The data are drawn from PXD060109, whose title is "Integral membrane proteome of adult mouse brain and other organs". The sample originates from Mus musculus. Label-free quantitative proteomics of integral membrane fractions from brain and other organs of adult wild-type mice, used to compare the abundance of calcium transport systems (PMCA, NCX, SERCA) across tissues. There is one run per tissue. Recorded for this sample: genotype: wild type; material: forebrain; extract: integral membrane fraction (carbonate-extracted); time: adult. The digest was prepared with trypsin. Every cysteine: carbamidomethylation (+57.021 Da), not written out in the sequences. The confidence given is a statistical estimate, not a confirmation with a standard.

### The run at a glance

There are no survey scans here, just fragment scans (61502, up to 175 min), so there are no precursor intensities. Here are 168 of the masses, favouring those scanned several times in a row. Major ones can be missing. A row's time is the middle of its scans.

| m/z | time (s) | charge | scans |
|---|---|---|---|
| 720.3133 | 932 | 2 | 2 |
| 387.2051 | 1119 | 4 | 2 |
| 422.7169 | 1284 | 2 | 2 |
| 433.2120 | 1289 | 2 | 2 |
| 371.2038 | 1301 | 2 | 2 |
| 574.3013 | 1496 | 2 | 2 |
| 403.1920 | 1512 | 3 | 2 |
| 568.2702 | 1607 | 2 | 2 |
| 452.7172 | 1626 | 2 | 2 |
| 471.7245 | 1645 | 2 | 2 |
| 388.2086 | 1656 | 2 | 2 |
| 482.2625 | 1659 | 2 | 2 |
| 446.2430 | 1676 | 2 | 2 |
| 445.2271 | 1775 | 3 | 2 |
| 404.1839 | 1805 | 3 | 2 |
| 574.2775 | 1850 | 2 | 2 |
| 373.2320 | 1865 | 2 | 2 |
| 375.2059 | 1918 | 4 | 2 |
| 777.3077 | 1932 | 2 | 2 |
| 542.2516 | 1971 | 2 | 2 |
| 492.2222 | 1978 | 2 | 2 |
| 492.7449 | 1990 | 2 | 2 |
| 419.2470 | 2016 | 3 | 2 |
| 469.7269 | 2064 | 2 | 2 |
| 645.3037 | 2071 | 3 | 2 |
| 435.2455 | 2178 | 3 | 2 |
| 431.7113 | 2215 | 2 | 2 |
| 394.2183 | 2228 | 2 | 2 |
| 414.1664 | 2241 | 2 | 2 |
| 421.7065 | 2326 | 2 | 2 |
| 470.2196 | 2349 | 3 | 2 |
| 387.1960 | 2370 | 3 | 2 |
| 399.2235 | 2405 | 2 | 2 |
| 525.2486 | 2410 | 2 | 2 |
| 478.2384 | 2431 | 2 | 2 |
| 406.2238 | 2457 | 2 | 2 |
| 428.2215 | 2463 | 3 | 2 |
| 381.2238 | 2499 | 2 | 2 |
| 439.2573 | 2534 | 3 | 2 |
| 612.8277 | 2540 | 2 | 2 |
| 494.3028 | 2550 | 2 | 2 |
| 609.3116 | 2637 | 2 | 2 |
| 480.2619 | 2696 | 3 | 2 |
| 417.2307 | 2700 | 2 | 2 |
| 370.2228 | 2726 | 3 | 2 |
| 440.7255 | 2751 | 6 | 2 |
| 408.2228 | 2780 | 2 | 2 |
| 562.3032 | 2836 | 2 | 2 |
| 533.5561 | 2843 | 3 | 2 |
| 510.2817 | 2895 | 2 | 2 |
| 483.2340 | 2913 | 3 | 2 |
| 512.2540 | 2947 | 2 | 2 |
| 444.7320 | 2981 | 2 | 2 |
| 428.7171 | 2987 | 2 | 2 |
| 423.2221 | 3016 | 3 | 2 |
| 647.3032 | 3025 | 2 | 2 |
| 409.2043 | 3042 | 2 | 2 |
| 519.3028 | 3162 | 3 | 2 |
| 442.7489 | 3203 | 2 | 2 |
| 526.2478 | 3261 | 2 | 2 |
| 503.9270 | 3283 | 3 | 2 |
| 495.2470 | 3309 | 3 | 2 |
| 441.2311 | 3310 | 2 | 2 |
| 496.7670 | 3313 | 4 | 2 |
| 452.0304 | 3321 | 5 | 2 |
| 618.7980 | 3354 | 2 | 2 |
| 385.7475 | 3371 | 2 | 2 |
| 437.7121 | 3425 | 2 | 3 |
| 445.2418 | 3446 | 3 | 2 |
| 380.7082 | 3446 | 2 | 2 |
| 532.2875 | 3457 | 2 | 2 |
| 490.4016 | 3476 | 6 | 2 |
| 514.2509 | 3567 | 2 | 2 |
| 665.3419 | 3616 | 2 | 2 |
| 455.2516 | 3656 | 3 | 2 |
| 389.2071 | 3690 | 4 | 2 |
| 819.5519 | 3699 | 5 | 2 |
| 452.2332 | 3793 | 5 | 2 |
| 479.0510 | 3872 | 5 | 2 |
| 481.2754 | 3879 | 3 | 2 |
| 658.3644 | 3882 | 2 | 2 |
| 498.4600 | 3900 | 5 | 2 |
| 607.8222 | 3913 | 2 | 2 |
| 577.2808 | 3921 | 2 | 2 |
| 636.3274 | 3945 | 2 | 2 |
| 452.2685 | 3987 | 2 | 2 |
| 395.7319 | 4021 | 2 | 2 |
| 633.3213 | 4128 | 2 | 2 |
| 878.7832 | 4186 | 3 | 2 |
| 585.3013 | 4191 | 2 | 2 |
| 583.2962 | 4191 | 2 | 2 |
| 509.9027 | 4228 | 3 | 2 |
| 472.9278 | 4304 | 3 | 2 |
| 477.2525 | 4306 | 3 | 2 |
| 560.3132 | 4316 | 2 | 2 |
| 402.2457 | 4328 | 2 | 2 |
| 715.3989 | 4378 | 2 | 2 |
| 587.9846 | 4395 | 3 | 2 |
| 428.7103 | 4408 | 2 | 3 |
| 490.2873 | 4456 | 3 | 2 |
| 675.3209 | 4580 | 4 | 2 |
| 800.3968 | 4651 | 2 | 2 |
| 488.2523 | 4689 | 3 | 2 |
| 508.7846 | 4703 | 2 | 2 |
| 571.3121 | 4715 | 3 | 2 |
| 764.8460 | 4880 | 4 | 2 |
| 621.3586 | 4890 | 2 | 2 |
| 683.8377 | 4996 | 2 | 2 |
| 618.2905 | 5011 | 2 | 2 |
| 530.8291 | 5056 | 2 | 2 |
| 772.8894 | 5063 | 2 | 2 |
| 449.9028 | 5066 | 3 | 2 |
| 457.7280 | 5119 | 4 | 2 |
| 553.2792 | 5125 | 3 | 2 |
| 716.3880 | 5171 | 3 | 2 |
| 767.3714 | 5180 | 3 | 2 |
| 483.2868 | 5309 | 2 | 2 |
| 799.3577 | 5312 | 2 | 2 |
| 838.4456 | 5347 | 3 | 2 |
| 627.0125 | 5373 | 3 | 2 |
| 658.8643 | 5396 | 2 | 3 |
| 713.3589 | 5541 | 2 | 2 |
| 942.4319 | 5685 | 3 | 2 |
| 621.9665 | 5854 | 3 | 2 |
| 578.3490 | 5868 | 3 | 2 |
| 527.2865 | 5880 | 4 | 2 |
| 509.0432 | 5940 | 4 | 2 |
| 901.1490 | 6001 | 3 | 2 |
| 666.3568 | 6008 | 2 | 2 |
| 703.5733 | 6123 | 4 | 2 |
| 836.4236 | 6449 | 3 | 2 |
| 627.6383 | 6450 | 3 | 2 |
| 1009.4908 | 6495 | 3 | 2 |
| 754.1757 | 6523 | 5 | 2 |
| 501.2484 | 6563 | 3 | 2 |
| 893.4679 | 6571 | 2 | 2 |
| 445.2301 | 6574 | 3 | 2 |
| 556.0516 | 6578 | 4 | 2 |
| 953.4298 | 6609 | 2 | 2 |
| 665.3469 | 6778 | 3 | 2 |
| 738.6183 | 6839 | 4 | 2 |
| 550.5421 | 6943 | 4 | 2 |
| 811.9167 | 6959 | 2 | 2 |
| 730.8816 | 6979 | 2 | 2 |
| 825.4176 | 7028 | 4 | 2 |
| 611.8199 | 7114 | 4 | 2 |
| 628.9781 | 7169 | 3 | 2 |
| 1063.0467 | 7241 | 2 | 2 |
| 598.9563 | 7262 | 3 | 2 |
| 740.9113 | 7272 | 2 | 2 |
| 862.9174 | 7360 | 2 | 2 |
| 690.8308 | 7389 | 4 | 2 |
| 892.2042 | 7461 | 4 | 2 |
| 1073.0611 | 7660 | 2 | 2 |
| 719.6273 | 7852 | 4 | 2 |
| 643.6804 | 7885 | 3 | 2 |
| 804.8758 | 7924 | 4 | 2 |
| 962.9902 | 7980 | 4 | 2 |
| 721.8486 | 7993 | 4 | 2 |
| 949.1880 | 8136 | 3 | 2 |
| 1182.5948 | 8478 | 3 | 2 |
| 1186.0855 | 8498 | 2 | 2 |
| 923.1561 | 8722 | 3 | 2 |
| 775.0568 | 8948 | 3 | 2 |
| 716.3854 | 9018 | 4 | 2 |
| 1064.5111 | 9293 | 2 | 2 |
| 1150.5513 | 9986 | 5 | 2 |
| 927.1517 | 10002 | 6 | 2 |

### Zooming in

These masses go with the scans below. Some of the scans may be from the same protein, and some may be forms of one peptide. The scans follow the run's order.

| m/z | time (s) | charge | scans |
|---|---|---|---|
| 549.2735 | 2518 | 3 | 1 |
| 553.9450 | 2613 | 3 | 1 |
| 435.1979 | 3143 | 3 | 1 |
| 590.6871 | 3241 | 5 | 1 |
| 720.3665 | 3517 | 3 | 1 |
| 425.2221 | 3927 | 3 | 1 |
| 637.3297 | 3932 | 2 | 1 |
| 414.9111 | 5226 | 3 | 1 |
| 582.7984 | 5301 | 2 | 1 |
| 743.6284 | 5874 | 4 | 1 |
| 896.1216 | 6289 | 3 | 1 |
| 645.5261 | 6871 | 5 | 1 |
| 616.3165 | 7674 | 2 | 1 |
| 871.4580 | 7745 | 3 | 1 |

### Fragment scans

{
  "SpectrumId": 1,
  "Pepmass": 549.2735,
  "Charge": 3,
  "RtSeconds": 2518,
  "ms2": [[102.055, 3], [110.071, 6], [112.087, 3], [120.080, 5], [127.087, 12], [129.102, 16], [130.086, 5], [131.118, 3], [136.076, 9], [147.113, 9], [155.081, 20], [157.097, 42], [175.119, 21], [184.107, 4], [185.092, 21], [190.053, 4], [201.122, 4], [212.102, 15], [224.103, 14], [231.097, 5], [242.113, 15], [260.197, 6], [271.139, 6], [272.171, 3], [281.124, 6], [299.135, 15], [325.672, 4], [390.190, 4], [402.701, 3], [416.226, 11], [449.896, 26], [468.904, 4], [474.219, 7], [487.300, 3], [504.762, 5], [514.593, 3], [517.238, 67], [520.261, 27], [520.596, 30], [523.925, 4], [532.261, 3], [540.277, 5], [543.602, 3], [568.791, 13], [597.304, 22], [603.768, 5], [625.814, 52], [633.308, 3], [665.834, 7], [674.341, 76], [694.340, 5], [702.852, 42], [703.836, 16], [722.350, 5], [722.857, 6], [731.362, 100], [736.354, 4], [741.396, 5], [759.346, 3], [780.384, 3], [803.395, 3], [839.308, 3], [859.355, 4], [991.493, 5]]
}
Fragment ions: {"112.087": "imm(R-NH3)", "127.087": "internal PG-CO", "136.076": "imm(Y)", "155.081": "internal PG", "157.097": "a2", "175.119": "y1", "185.092": "b2", "212.102": "internal PGG", "224.103": "b3-H2O", "242.113": "b3", "271.139": "a4", "281.124": "b4-H2O", "299.135": "b4", "416.226": "y4", "468.904": "y15 3+", "504.762": "y9 2+", "520.261": "y17 3+", "520.596": "y17 3+ iso1", "543.602": "parent-NH3 3+", "568.791": "y11 2+", "597.304": "y12 2+", "625.814": "y13 2+", "665.834": "y14-NH3 2+", "674.341": "y14 2+", "694.340": "y15-NH3 2+", "702.852": "y15 2+", "731.362": "y16 2+", "736.354": "b17 2+", "741.396": "y7-NH3", "991.493": "y9-NH3"}
Best candidate: SPGGPGGGASYSVRPSGR
Chance of being right: 0.99
Other contenders: nothing close

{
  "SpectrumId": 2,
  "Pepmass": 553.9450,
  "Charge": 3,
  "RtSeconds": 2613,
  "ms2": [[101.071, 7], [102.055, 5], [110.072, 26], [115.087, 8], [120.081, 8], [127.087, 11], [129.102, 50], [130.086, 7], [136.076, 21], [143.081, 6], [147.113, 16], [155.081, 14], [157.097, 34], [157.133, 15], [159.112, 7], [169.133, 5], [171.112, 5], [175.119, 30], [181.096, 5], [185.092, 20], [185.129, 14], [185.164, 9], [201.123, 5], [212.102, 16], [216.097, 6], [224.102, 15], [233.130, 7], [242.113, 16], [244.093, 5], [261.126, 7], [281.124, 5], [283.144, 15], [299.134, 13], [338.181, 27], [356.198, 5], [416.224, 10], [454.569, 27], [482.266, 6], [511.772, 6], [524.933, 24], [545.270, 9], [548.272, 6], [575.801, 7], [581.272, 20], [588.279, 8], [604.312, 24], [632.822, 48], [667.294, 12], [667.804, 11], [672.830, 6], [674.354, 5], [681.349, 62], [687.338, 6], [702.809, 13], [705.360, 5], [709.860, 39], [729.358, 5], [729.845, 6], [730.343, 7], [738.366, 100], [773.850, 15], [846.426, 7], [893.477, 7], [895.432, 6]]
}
Relative to scan 1, the neutral mass is about 14.01 Da heavier. The peaks in common include that scan's b2, b3, b4, y1 and y4. Moved by the same mass, divided by the ion's charge: scan 1's y9 2+ to 511.772, y11 2+ to 575.801, y12 2+ to 604.312, y13 2+ to 632.822, y14 2+ to 681.349.
Fragment ions: {"127.087": "internal PG-CO", "136.076": "imm(Y)", "155.081": "internal PG", "157.097": "a2", "175.119": "y1", "185.092": "b2", "212.102": "internal PGG", "216.097": "internal GAS", "224.102": "b3-H2O", "242.113": "b3", "281.124": "b4-H2O", "299.134": "b4", "416.224": "y4", "511.772": "y9 2+", "524.933": "y17 3+", "548.272": "parent-NH3 3+", "575.801": "y11 2+", "604.312": "y12 2+", "632.822": "y13 2+", "672.830": "y14-NH3 2+", "681.349": "y14 2+", "709.860": "y15 2+", "729.358": "y16-H2O 2+", "738.366": "y16 2+"}
Best candidate: SPGGPGGGASYSVR[Methyl]PSGR
Chance of being right: 0.80
Other contenders: nothing close

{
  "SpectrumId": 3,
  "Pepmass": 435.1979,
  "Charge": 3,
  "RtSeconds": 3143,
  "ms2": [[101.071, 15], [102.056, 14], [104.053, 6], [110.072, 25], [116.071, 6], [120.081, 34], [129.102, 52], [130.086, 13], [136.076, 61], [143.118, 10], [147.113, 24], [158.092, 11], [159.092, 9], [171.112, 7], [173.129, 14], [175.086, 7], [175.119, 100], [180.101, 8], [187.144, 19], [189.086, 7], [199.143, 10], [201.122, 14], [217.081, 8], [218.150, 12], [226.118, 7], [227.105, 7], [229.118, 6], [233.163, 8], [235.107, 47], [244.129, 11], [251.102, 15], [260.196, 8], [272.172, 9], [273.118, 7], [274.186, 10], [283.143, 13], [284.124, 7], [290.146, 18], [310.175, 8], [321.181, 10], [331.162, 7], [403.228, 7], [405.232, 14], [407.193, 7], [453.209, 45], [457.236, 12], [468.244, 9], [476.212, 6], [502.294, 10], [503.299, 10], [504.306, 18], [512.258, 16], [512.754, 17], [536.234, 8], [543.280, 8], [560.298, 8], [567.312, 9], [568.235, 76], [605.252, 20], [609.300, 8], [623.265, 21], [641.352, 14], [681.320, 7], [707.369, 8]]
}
Fragment ions: {"102.056": "imm(E)", "136.076": "imm(Y)", "158.092": "y1-NH3", "175.119": "y1", "226.118": "b2-H2O", "227.105": "y3 2+", "244.129": "b2", "273.118": "y2-NH3", "290.146": "y2", "407.193": "b3", "453.209": "y3", "536.234": "b4", "568.235": "y4", "605.252": "b5-H2O", "623.265": "b5", "681.320": "y5"}
Best candidate: KDYESLDYDR
Chance of being right: 0.99
Other contenders: nothing close

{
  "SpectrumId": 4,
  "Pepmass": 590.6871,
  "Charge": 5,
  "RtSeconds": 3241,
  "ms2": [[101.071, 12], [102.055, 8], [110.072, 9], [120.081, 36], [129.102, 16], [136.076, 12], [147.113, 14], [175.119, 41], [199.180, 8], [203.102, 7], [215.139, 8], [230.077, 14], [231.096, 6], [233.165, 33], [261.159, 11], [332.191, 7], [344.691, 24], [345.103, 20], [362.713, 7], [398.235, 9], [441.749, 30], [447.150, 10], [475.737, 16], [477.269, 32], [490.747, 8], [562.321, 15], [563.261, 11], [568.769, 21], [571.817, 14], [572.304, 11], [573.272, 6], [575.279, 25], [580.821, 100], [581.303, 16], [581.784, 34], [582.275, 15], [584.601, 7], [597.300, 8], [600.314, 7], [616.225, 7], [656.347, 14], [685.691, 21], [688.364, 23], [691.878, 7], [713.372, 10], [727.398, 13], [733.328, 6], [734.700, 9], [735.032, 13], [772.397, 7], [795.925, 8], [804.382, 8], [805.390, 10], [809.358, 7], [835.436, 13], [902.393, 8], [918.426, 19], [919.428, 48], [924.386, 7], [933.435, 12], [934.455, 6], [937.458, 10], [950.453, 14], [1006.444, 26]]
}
Fragment ions: {"101.071": "a1", "102.055": "imm(E)", "110.072": "imm(H)", "175.119": "y1", "362.713": "y7 2+", "398.235": "y8 2+", "441.749": "y9 2+", "477.269": "y10 2+", "562.321": "y12 2+", "616.225": "b6-H2O", "685.691": "y21 3+", "691.878": "y15 2+", "727.398": "y16 2+", "734.700": "y22 3+", "735.032": "y22 3+ iso1", "772.397": "y23 3+", "795.925": "y17 2+"}
Best candidate: QSSDSELM[Oxidation]AQQHHAASTGLASAAGPARPR isolated at M+1
Chance of being right: 0.80
Other contenders: QSSDSELMAQQH[Oxidation]HAASTGLASAAGPARPR isolated at M+1, 0.05

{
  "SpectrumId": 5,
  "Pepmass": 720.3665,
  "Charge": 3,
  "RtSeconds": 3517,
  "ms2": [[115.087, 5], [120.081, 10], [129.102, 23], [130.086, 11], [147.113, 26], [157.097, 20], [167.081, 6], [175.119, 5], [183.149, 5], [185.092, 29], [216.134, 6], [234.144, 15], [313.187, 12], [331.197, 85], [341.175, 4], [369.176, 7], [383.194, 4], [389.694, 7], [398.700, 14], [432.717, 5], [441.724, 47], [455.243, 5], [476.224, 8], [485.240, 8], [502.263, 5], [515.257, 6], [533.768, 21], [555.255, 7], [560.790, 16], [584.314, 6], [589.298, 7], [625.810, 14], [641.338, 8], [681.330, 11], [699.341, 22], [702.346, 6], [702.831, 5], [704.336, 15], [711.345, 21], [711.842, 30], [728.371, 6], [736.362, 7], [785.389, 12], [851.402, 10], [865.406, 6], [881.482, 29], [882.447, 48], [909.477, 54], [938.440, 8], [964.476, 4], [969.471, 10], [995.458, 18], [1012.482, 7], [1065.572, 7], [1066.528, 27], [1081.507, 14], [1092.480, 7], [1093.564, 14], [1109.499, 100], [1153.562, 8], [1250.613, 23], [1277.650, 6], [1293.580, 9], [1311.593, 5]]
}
Fragment ions: {"157.097": "internal SP-CO", "167.081": "internal SP-H2O", "175.119": "y1", "185.092": "internal SP", "369.176": "internal SPSP", "389.694": "b8-H2O 2+", "398.700": "b8 2+", "432.717": "y10-H2O 2+", "441.724": "y10 2+", "455.243": "b9 2+", "485.240": "y11 2+", "515.257": "b5", "533.768": "y12 2+", "584.314": "y6", "625.810": "y14 2+", "641.338": "y7", "681.330": "b7-H2O", "699.341": "b7", "711.345": "y8-NH3", "728.371": "y8", "785.389": "y9", "881.482": "a9", "882.447": "y10", "909.477": "b9", "969.471": "y11", "1065.572": "a11", "1066.528": "y12", "1093.564": "b11", "1153.562": "y13", "1250.613": "y14", "1277.650": "b13"}
Best candidate: SRSPSPSPLPSPSPGSGPSAGPR
Chance of being right: 0.99
Other contenders: nothing close
Looks chimeric with: FGDRVEFSGNPSK, 2+, precursor 720.35. Ions: y1 147.113, y2 234.144, y3 331.197, b4 476.224, y5 502.263, y6 589.298, b6 704.336, y7 736.362, b7 851.402, y8 865.406, b8 938.440, y9 964.476, b9 995.458, b10 1109.499, b12 1293.580

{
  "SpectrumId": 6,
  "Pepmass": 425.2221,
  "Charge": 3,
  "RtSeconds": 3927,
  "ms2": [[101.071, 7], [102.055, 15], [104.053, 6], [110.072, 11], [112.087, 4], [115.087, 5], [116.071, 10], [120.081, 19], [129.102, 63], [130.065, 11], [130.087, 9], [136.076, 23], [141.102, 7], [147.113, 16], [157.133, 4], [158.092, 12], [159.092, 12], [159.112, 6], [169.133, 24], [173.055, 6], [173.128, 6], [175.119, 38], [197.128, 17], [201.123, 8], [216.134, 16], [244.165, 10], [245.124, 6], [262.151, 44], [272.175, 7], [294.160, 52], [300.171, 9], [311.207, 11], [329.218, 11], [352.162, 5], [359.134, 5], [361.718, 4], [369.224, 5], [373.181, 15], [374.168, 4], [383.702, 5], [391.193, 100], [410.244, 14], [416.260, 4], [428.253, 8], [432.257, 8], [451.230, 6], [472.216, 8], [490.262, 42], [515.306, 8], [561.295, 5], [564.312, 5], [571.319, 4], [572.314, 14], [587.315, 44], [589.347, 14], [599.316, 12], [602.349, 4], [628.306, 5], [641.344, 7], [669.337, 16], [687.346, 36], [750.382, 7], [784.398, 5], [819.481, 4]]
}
Fragment ions: {"102.055": "imm(E)", "112.087": "imm(R-NH3)", "158.092": "y1-NH3", "159.092": "imm(W)", "169.133": "internal PV-CO", "173.055": "internal GD", "175.119": "y1", "197.128": "internal PV", "216.134": "b2", "245.124": "y2-NH3", "262.151": "y2", "272.175": "internal LW-CO", "294.160": "y5 2+", "300.171": "internal LW", "311.207": "b3-H2O", "329.218": "b3", "359.134": "internal WGD", "373.181": "y3-H2O", "374.168": "y3-NH3", "391.193": "y3", "472.216": "internal LWGD", "490.262": "y4", "572.314": "b5", "587.315": "y5", "669.337": "b6-H2O", "687.346": "b6", "784.398": "b7"}
Best candidate: SKLWGDPVESR
Chance of being right: 0.99
Other contenders: nothing close

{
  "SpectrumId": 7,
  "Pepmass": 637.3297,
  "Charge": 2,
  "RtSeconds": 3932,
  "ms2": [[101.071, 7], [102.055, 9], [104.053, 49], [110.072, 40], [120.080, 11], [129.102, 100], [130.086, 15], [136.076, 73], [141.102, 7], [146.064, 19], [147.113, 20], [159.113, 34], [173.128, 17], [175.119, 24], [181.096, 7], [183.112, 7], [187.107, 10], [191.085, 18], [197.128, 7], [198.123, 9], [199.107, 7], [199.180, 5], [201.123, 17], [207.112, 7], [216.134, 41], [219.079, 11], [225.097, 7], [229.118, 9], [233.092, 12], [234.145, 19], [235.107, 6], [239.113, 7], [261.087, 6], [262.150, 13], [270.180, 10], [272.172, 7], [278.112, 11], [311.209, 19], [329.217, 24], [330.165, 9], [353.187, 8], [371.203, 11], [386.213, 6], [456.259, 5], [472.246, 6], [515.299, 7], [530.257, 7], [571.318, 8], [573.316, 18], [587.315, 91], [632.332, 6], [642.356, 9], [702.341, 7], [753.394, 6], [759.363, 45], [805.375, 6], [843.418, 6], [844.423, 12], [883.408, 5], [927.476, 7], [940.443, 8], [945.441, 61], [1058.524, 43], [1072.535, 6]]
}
The same neutral mass as scan 6, at another charge and at about the same time. The peaks in common include that scan's b2, b3, y1, y2 and y5.
Fragment ions: {"102.055": "imm(E)", "175.119": "y1", "198.123": "b2-H2O", "199.107": "b2-NH3", "216.134": "b2", "262.150": "y2", "311.209": "b3-H2O", "329.217": "b3", "515.299": "b4", "587.315": "y5", "702.341": "y6", "759.363": "y7", "945.441": "y8", "1058.524": "y9"}
Best candidate: SKLWGDPVESR
Chance of being right: 0.99
Other contenders: nothing close

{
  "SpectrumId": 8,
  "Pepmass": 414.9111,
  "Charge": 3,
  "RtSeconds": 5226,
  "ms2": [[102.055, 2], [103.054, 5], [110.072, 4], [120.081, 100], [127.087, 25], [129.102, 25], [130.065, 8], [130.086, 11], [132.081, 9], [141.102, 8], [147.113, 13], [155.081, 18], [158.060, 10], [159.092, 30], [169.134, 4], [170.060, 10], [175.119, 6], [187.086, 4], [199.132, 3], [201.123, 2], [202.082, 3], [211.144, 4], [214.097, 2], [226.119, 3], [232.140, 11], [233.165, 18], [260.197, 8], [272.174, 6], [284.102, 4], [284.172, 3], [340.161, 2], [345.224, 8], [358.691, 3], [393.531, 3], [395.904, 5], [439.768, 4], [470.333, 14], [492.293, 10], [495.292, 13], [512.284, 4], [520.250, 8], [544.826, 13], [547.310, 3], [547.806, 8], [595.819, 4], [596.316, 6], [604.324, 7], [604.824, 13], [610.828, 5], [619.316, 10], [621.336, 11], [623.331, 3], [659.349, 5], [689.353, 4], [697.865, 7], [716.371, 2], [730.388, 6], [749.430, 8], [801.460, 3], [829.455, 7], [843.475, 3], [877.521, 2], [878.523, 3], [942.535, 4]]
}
Fragment ions: {"120.081": "imm(F)", "127.087": "a2", "129.102": "y1-H2O", "130.086": "y1-NH3", "147.113": "y1", "155.081": "b2", "260.197": "y2", "395.904": "y10 3+", "470.333": "y4", "495.292": "y8 2+", "520.250": "internal TFRD", "544.826": "y9 2+", "716.371": "internal PVTFRD"}
Best candidate: GPVTFRDPLLK
Chance of being right: 0.99
Other contenders: nothing close
Looks chimeric with: FIWNSEKKEFLGR, 4+, precursor 414.22. Ions: y1 175.119, y2 232.140, y3 345.224, y4 492.293, y5 621.336, y6 749.430, y7 877.521

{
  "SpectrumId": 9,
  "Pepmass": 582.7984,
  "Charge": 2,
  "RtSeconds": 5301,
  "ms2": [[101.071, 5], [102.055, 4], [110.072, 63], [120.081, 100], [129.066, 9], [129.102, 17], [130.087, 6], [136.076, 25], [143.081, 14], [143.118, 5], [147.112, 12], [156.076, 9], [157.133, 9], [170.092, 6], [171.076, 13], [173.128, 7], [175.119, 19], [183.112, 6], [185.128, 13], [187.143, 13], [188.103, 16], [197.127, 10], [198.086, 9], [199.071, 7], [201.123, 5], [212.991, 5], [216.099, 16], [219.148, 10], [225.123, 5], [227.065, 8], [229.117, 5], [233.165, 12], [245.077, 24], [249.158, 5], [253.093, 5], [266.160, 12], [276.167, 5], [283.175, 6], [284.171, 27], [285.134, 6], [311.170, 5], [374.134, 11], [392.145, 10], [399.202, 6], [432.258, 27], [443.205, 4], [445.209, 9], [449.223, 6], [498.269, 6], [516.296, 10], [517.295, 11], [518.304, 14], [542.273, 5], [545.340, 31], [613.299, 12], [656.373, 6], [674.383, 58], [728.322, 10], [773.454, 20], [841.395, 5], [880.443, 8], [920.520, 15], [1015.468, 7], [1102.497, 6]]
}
Fragment ions: {"102.055": "a1", "120.081": "imm(F)", "175.119": "y1", "227.065": "b2-H2O", "245.077": "b2", "276.167": "y2", "374.134": "b3-H2O", "392.145": "b3", "432.258": "y4", "545.340": "y5", "656.373": "y6-H2O", "674.383": "y6", "773.454": "y7", "920.520": "y8"}
Best candidate: EDFVELGVTR
Chance of being right: 0.99
Other contenders: nothing close
Looks chimeric with: NTLFGTFHVAHSSSLDDVDHK, 4+, precursor 582.53. Ions: y1 147.112, b2 216.099, y2 284.171, y3 399.202, y4 498.269, y6 728.322, y9 1015.468, y10 1102.497

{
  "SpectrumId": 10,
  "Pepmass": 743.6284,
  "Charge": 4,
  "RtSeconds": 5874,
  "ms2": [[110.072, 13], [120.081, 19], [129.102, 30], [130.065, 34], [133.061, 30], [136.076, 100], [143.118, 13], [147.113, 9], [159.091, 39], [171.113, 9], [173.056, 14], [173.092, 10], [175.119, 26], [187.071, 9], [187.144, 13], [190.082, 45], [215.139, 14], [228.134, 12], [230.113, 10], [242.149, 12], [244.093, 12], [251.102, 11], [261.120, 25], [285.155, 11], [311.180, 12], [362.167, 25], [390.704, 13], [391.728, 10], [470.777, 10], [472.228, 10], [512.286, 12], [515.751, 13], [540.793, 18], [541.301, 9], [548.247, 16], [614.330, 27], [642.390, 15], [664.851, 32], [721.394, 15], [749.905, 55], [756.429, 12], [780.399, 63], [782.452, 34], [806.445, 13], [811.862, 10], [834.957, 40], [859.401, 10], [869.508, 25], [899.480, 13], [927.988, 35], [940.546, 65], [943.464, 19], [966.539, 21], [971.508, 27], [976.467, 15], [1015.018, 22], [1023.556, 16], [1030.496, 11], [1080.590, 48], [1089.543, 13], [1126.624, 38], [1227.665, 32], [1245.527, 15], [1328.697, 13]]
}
Fragment ions: {"120.081": "imm(F)", "136.076": "imm(Y)", "143.118": "internal GL-CO", "171.113": "internal GL", "175.119": "y1", "187.071": "internal GE", "187.144": "internal LT-CO", "215.139": "internal LT", "228.134": "internal GLG", "244.093": "internal GEG", "251.102": "internal YS", "311.180": "b3", "390.704": "b8 2+", "391.728": "y7 2+", "512.286": "y10 2+", "515.751": "b10 2+", "540.793": "y11 2+", "614.330": "y12 2+", "664.851": "y13 2+", "721.394": "y14 2+", "749.905": "y15 2+", "780.399": "b8", "782.452": "y7", "806.445": "y16 2+", "834.957": "y17 2+", "899.480": "y18 2+", "927.988": "y19 2+", "943.464": "b9", "966.539": "y9", "971.508": "y20 2+", "1015.018": "y21 2+", "1023.556": "y10", "1030.496": "b10", "1080.590": "y11", "1328.697": "y13"}
Best candidate: GPRPGSLDYSSGEGLGLTFGGPSPGPVKER
Chance of being right: 0.99
Other contenders: nothing close

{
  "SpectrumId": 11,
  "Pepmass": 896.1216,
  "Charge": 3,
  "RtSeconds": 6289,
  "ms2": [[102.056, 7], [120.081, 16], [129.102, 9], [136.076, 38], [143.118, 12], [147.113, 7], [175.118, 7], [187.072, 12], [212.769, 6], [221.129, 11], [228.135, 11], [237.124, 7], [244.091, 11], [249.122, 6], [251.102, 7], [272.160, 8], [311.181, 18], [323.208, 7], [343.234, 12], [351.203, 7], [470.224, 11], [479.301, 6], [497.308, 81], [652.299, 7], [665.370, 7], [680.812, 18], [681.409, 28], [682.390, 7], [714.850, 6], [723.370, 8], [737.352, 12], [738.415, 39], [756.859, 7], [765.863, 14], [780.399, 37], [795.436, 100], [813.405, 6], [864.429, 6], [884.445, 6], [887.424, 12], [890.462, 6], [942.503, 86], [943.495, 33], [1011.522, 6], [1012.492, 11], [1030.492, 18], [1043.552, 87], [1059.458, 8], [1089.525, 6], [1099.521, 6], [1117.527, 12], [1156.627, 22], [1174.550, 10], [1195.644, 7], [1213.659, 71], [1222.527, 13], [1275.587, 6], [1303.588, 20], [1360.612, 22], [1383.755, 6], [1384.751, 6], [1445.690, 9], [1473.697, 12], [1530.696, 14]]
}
Against scan 10, the neutral mass is about 285.14 Da lighter. Shared peaks include that scan's b3, b8 and b10. Shifted by that mass: scan 10's y7 to 497.308 (y5 here), y10 to 738.415 (y8 here), y11 to 795.436 (y9 here), y13 to 1043.552 (y11 here).
Fragment ions: {"102.056": "imm(E)", "120.081": "imm(F)", "129.102": "y1-H2O", "136.076": "imm(Y)", "147.113": "y1", "187.072": "internal GE", "221.129": "internal TF-CO", "228.135": "internal GLG", "244.091": "internal GEG", "249.122": "internal TF", "251.102": "internal YS", "272.160": "internal GLT", "311.181": "b3", "343.234": "y3", "351.203": "internal PGPV", "470.224": "internal PGSLD", "497.308": "y5", "652.299": "b13 2+", "665.370": "b7", "680.812": "b14 2+", "737.352": "b15 2+", "738.415": "y8", "756.859": "b16-H2O 2+", "765.863": "b16 2+", "780.399": "b8", "795.436": "y9", "813.405": "b17-H2O 2+", "942.503": "y10", "1012.492": "b10-H2O", "1030.492": "b10", "1043.552": "y11", "1089.525": "a11", "1099.521": "b11-H2O", "1117.527": "b11", "1156.627": "y12", "1174.550": "b12", "1195.644": "y13-H2O", "1213.659": "y13", "1275.587": "a13", "1303.588": "b13", "1360.612": "b14", "1383.755": "y15", "1384.751": "y15 iso1", "1473.697": "b15"}
Best candidate: GPRPGSLDYSSGEGLGLTFGGPSPGPVK
Chance of being right: 0.99
Other contenders: nothing close

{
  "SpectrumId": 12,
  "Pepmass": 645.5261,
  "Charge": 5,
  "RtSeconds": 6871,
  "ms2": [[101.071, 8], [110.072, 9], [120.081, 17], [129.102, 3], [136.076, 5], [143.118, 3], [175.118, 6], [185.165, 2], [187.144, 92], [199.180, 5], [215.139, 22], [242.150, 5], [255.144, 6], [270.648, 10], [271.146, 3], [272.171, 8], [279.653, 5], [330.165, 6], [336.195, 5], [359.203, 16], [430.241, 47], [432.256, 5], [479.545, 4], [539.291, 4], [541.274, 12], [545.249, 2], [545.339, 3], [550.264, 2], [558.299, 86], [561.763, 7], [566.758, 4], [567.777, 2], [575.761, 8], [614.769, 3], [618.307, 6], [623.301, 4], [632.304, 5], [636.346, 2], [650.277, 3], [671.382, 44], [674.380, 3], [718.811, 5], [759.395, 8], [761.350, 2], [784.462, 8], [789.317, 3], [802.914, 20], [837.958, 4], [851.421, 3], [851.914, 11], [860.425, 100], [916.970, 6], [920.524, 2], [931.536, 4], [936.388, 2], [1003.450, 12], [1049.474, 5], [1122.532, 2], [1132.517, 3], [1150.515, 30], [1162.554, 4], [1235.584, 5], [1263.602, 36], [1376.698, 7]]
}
Relative to scan 9, the neutral mass is about 2059.01 Da heavier. Shared peaks include that scan's y1, y4, y5, y6 and y8.
Fragment ions: {"110.072": "imm(H)", "120.081": "imm(F)", "175.118": "y1", "432.256": "y4", "479.545": "b12 3+", "545.339": "y5", "614.769": "b10 2+", "650.277": "b11 2+", "674.380": "y6", "718.811": "b12 2+", "837.958": "y15 2+", "920.524": "y8", "1376.698": "y12-NH3"}
Best candidate: DRFEDHEIEGAHLPALTKEDFVELGVTR
Chance of being right: 0.90
Other contenders: nothing close
Looks chimeric with: TLDSWRDEFLIQASPR, 3+, precursor 645.33. Ions: b2 215.139, y2 272.171, b3 330.165, y3 359.203, y4 430.241, y5 558.299, y6 671.382, y7 784.462, y8 931.536, b8 1003.450, b9 1150.515, b10 1263.602

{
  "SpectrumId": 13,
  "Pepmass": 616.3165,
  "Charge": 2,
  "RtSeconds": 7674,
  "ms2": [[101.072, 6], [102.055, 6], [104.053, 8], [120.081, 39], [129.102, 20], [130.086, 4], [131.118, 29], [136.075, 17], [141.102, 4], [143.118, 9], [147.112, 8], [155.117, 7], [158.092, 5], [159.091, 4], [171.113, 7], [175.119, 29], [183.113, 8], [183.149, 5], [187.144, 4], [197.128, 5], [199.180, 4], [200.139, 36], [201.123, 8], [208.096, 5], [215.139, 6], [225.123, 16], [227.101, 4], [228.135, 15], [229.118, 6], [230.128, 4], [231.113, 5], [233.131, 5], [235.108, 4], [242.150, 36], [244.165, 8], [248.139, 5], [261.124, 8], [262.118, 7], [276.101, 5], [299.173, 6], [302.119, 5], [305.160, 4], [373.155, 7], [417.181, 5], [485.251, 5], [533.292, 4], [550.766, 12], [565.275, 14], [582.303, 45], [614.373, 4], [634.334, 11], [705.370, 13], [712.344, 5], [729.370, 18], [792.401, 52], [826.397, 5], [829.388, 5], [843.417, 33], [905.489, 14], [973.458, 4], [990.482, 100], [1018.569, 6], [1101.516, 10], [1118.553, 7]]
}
Fragment ions: {"101.072": "imm(Q)", "120.081": "imm(F)", "136.075": "imm(Y)", "158.092": "y1-NH3", "175.119": "y1", "225.123": "b2-NH3", "242.150": "b2", "261.124": "internal PY", "262.118": "internal FN", "305.160": "y2-NH3", "485.251": "y3", "565.275": "y4-NH3", "582.303": "y4", "712.344": "y5-NH3", "729.370": "y5", "843.417": "y6", "973.458": "y7-NH3", "990.482": "y7", "1101.516": "y8-NH3"}
Best candidate: IQFNFPYFR
Chance of being right: 0.99
Other contenders: nothing close
Looks chimeric with: NIANPTAM[Oxidation]LLSATNMLR, 3+, precursor 616.32. Ions: b2 228.135, b3 299.173, y5 634.334, y6 705.370, y7 792.401, b8 829.388, y8 905.489, y9 1018.569

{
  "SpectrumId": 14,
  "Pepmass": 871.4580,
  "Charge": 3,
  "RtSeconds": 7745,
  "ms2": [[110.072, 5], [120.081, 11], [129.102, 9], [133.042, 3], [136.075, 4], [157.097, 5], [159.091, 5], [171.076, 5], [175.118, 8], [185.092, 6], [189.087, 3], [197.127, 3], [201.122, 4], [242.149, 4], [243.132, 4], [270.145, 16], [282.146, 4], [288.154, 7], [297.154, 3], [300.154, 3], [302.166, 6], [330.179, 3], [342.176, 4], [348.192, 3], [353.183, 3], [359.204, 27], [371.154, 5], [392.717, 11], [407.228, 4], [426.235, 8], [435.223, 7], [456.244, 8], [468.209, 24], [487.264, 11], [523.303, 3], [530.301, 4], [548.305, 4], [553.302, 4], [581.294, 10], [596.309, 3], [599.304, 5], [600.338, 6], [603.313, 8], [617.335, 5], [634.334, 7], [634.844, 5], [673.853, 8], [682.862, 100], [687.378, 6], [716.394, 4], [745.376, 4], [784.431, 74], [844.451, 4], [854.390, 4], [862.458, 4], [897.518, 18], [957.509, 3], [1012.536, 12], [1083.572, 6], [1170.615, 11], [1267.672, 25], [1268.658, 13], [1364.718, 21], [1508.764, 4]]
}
Fragment ions: {"120.081": "imm(F)", "129.102": "internal VG-CO", "157.097": "internal VG", "171.076": "b2-H2O", "175.118": "y1", "185.092": "internal SP", "189.087": "b2", "201.122": "internal TV", "242.149": "internal LQ", "243.132": "internal IE", "270.145": "b3-H2O", "282.146": "internal SPP", "288.154": "b3", "300.154": "internal IEG", "330.179": "internal TVF-H2O", "342.176": "y3-NH3", "348.192": "internal TVF", "353.183": "internal PPSA", "359.204": "y3", "371.154": "internal EGSP", "392.717": "y7 2+", "407.228": "a4", "426.235": "internal PSLQ", "435.223": "b4", "468.209": "internal PPSAD", "487.264": "y4", "530.301": "b5-H2O", "548.305": "b5", "581.294": "internal PPSADL", "600.338": "y5", "617.335": "b6-H2O", "634.334": "y12 2+", "673.853": "y13-H2O 2+", "682.862": "y13 2+", "687.378": "y6", "716.394": "b7-H2O", "784.431": "y7", "844.451": "b9-H2O", "862.458": "b9", "897.518": "y8", "1012.536": "y9", "1083.572": "y10", "1170.615": "y11", "1267.672": "y12", "1364.718": "y13", "1508.764": "y15"}
Best candidate: STVFLSVGAIEGSPPSADLPSLQPSR
Chance of being right: 0.99
Other contenders: nothing close

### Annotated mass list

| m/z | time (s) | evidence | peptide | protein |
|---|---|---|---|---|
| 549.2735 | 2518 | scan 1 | SPGGPGGGASYSVRPSGR | Shank3 |
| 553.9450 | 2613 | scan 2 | SPGGPGGGASYSVR[Methyl]PSGR (uncertain) | Shank3, if the peptide is right |
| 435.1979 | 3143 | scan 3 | KDYESLDYDR | Clcn6 |
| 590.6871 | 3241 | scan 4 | QSSDSELM[Oxidation]AQQHHAASTGLASAAGPARPR isolated at M+1 (site uncertain) | Shank3 |
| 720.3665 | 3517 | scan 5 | SRSPSPSPLPSPSPGSGPSAGPR | Shank3 |
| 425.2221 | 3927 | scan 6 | SKLWGDPVESR | Shank3 |
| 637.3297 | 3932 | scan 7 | SKLWGDPVESR | Shank3 |
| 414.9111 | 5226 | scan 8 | GPVTFRDPLLK | Shank3 |
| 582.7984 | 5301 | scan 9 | EDFVELGVTR | Shank3 |
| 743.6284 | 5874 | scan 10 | GPRPGSLDYSSGEGLGLTFGGPSPGPVKER | Shank3 |
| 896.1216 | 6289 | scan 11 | GPRPGSLDYSSGEGLGLTFGGPSPGPVK | Shank3 |
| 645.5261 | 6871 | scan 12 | DRFEDHEIEGAHLPALTKEDFVELGVTR | Shank3 |
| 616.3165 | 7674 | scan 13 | IQFNFPYFR | Clcn6 |
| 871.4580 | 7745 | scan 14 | STVFLSVGAIEGSPPSADLPSLQPSR | Shank3 |

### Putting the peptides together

- Scans 1, 4, 5, 6, 7, 8, 9, 10, 11, 12 and 14: 10 peptides of SH3 and multiple ankyrin repeat domains protein 3 (Shank3, Q4ACU6). These scans cover residues 990-1019, 1027-1052, 1425-1464, 1471-1481, 1551-1568, 1634-1656 and 1686-1713 of its 1730 residues. Scan 2 may belong here too.
- Scans 3 and 13: 2 peptides of H(+)/Cl(-) exchange transporter 6 (Clcn6, O35454). These scans cover residues 46-55 and 225-233 of its 870 residues.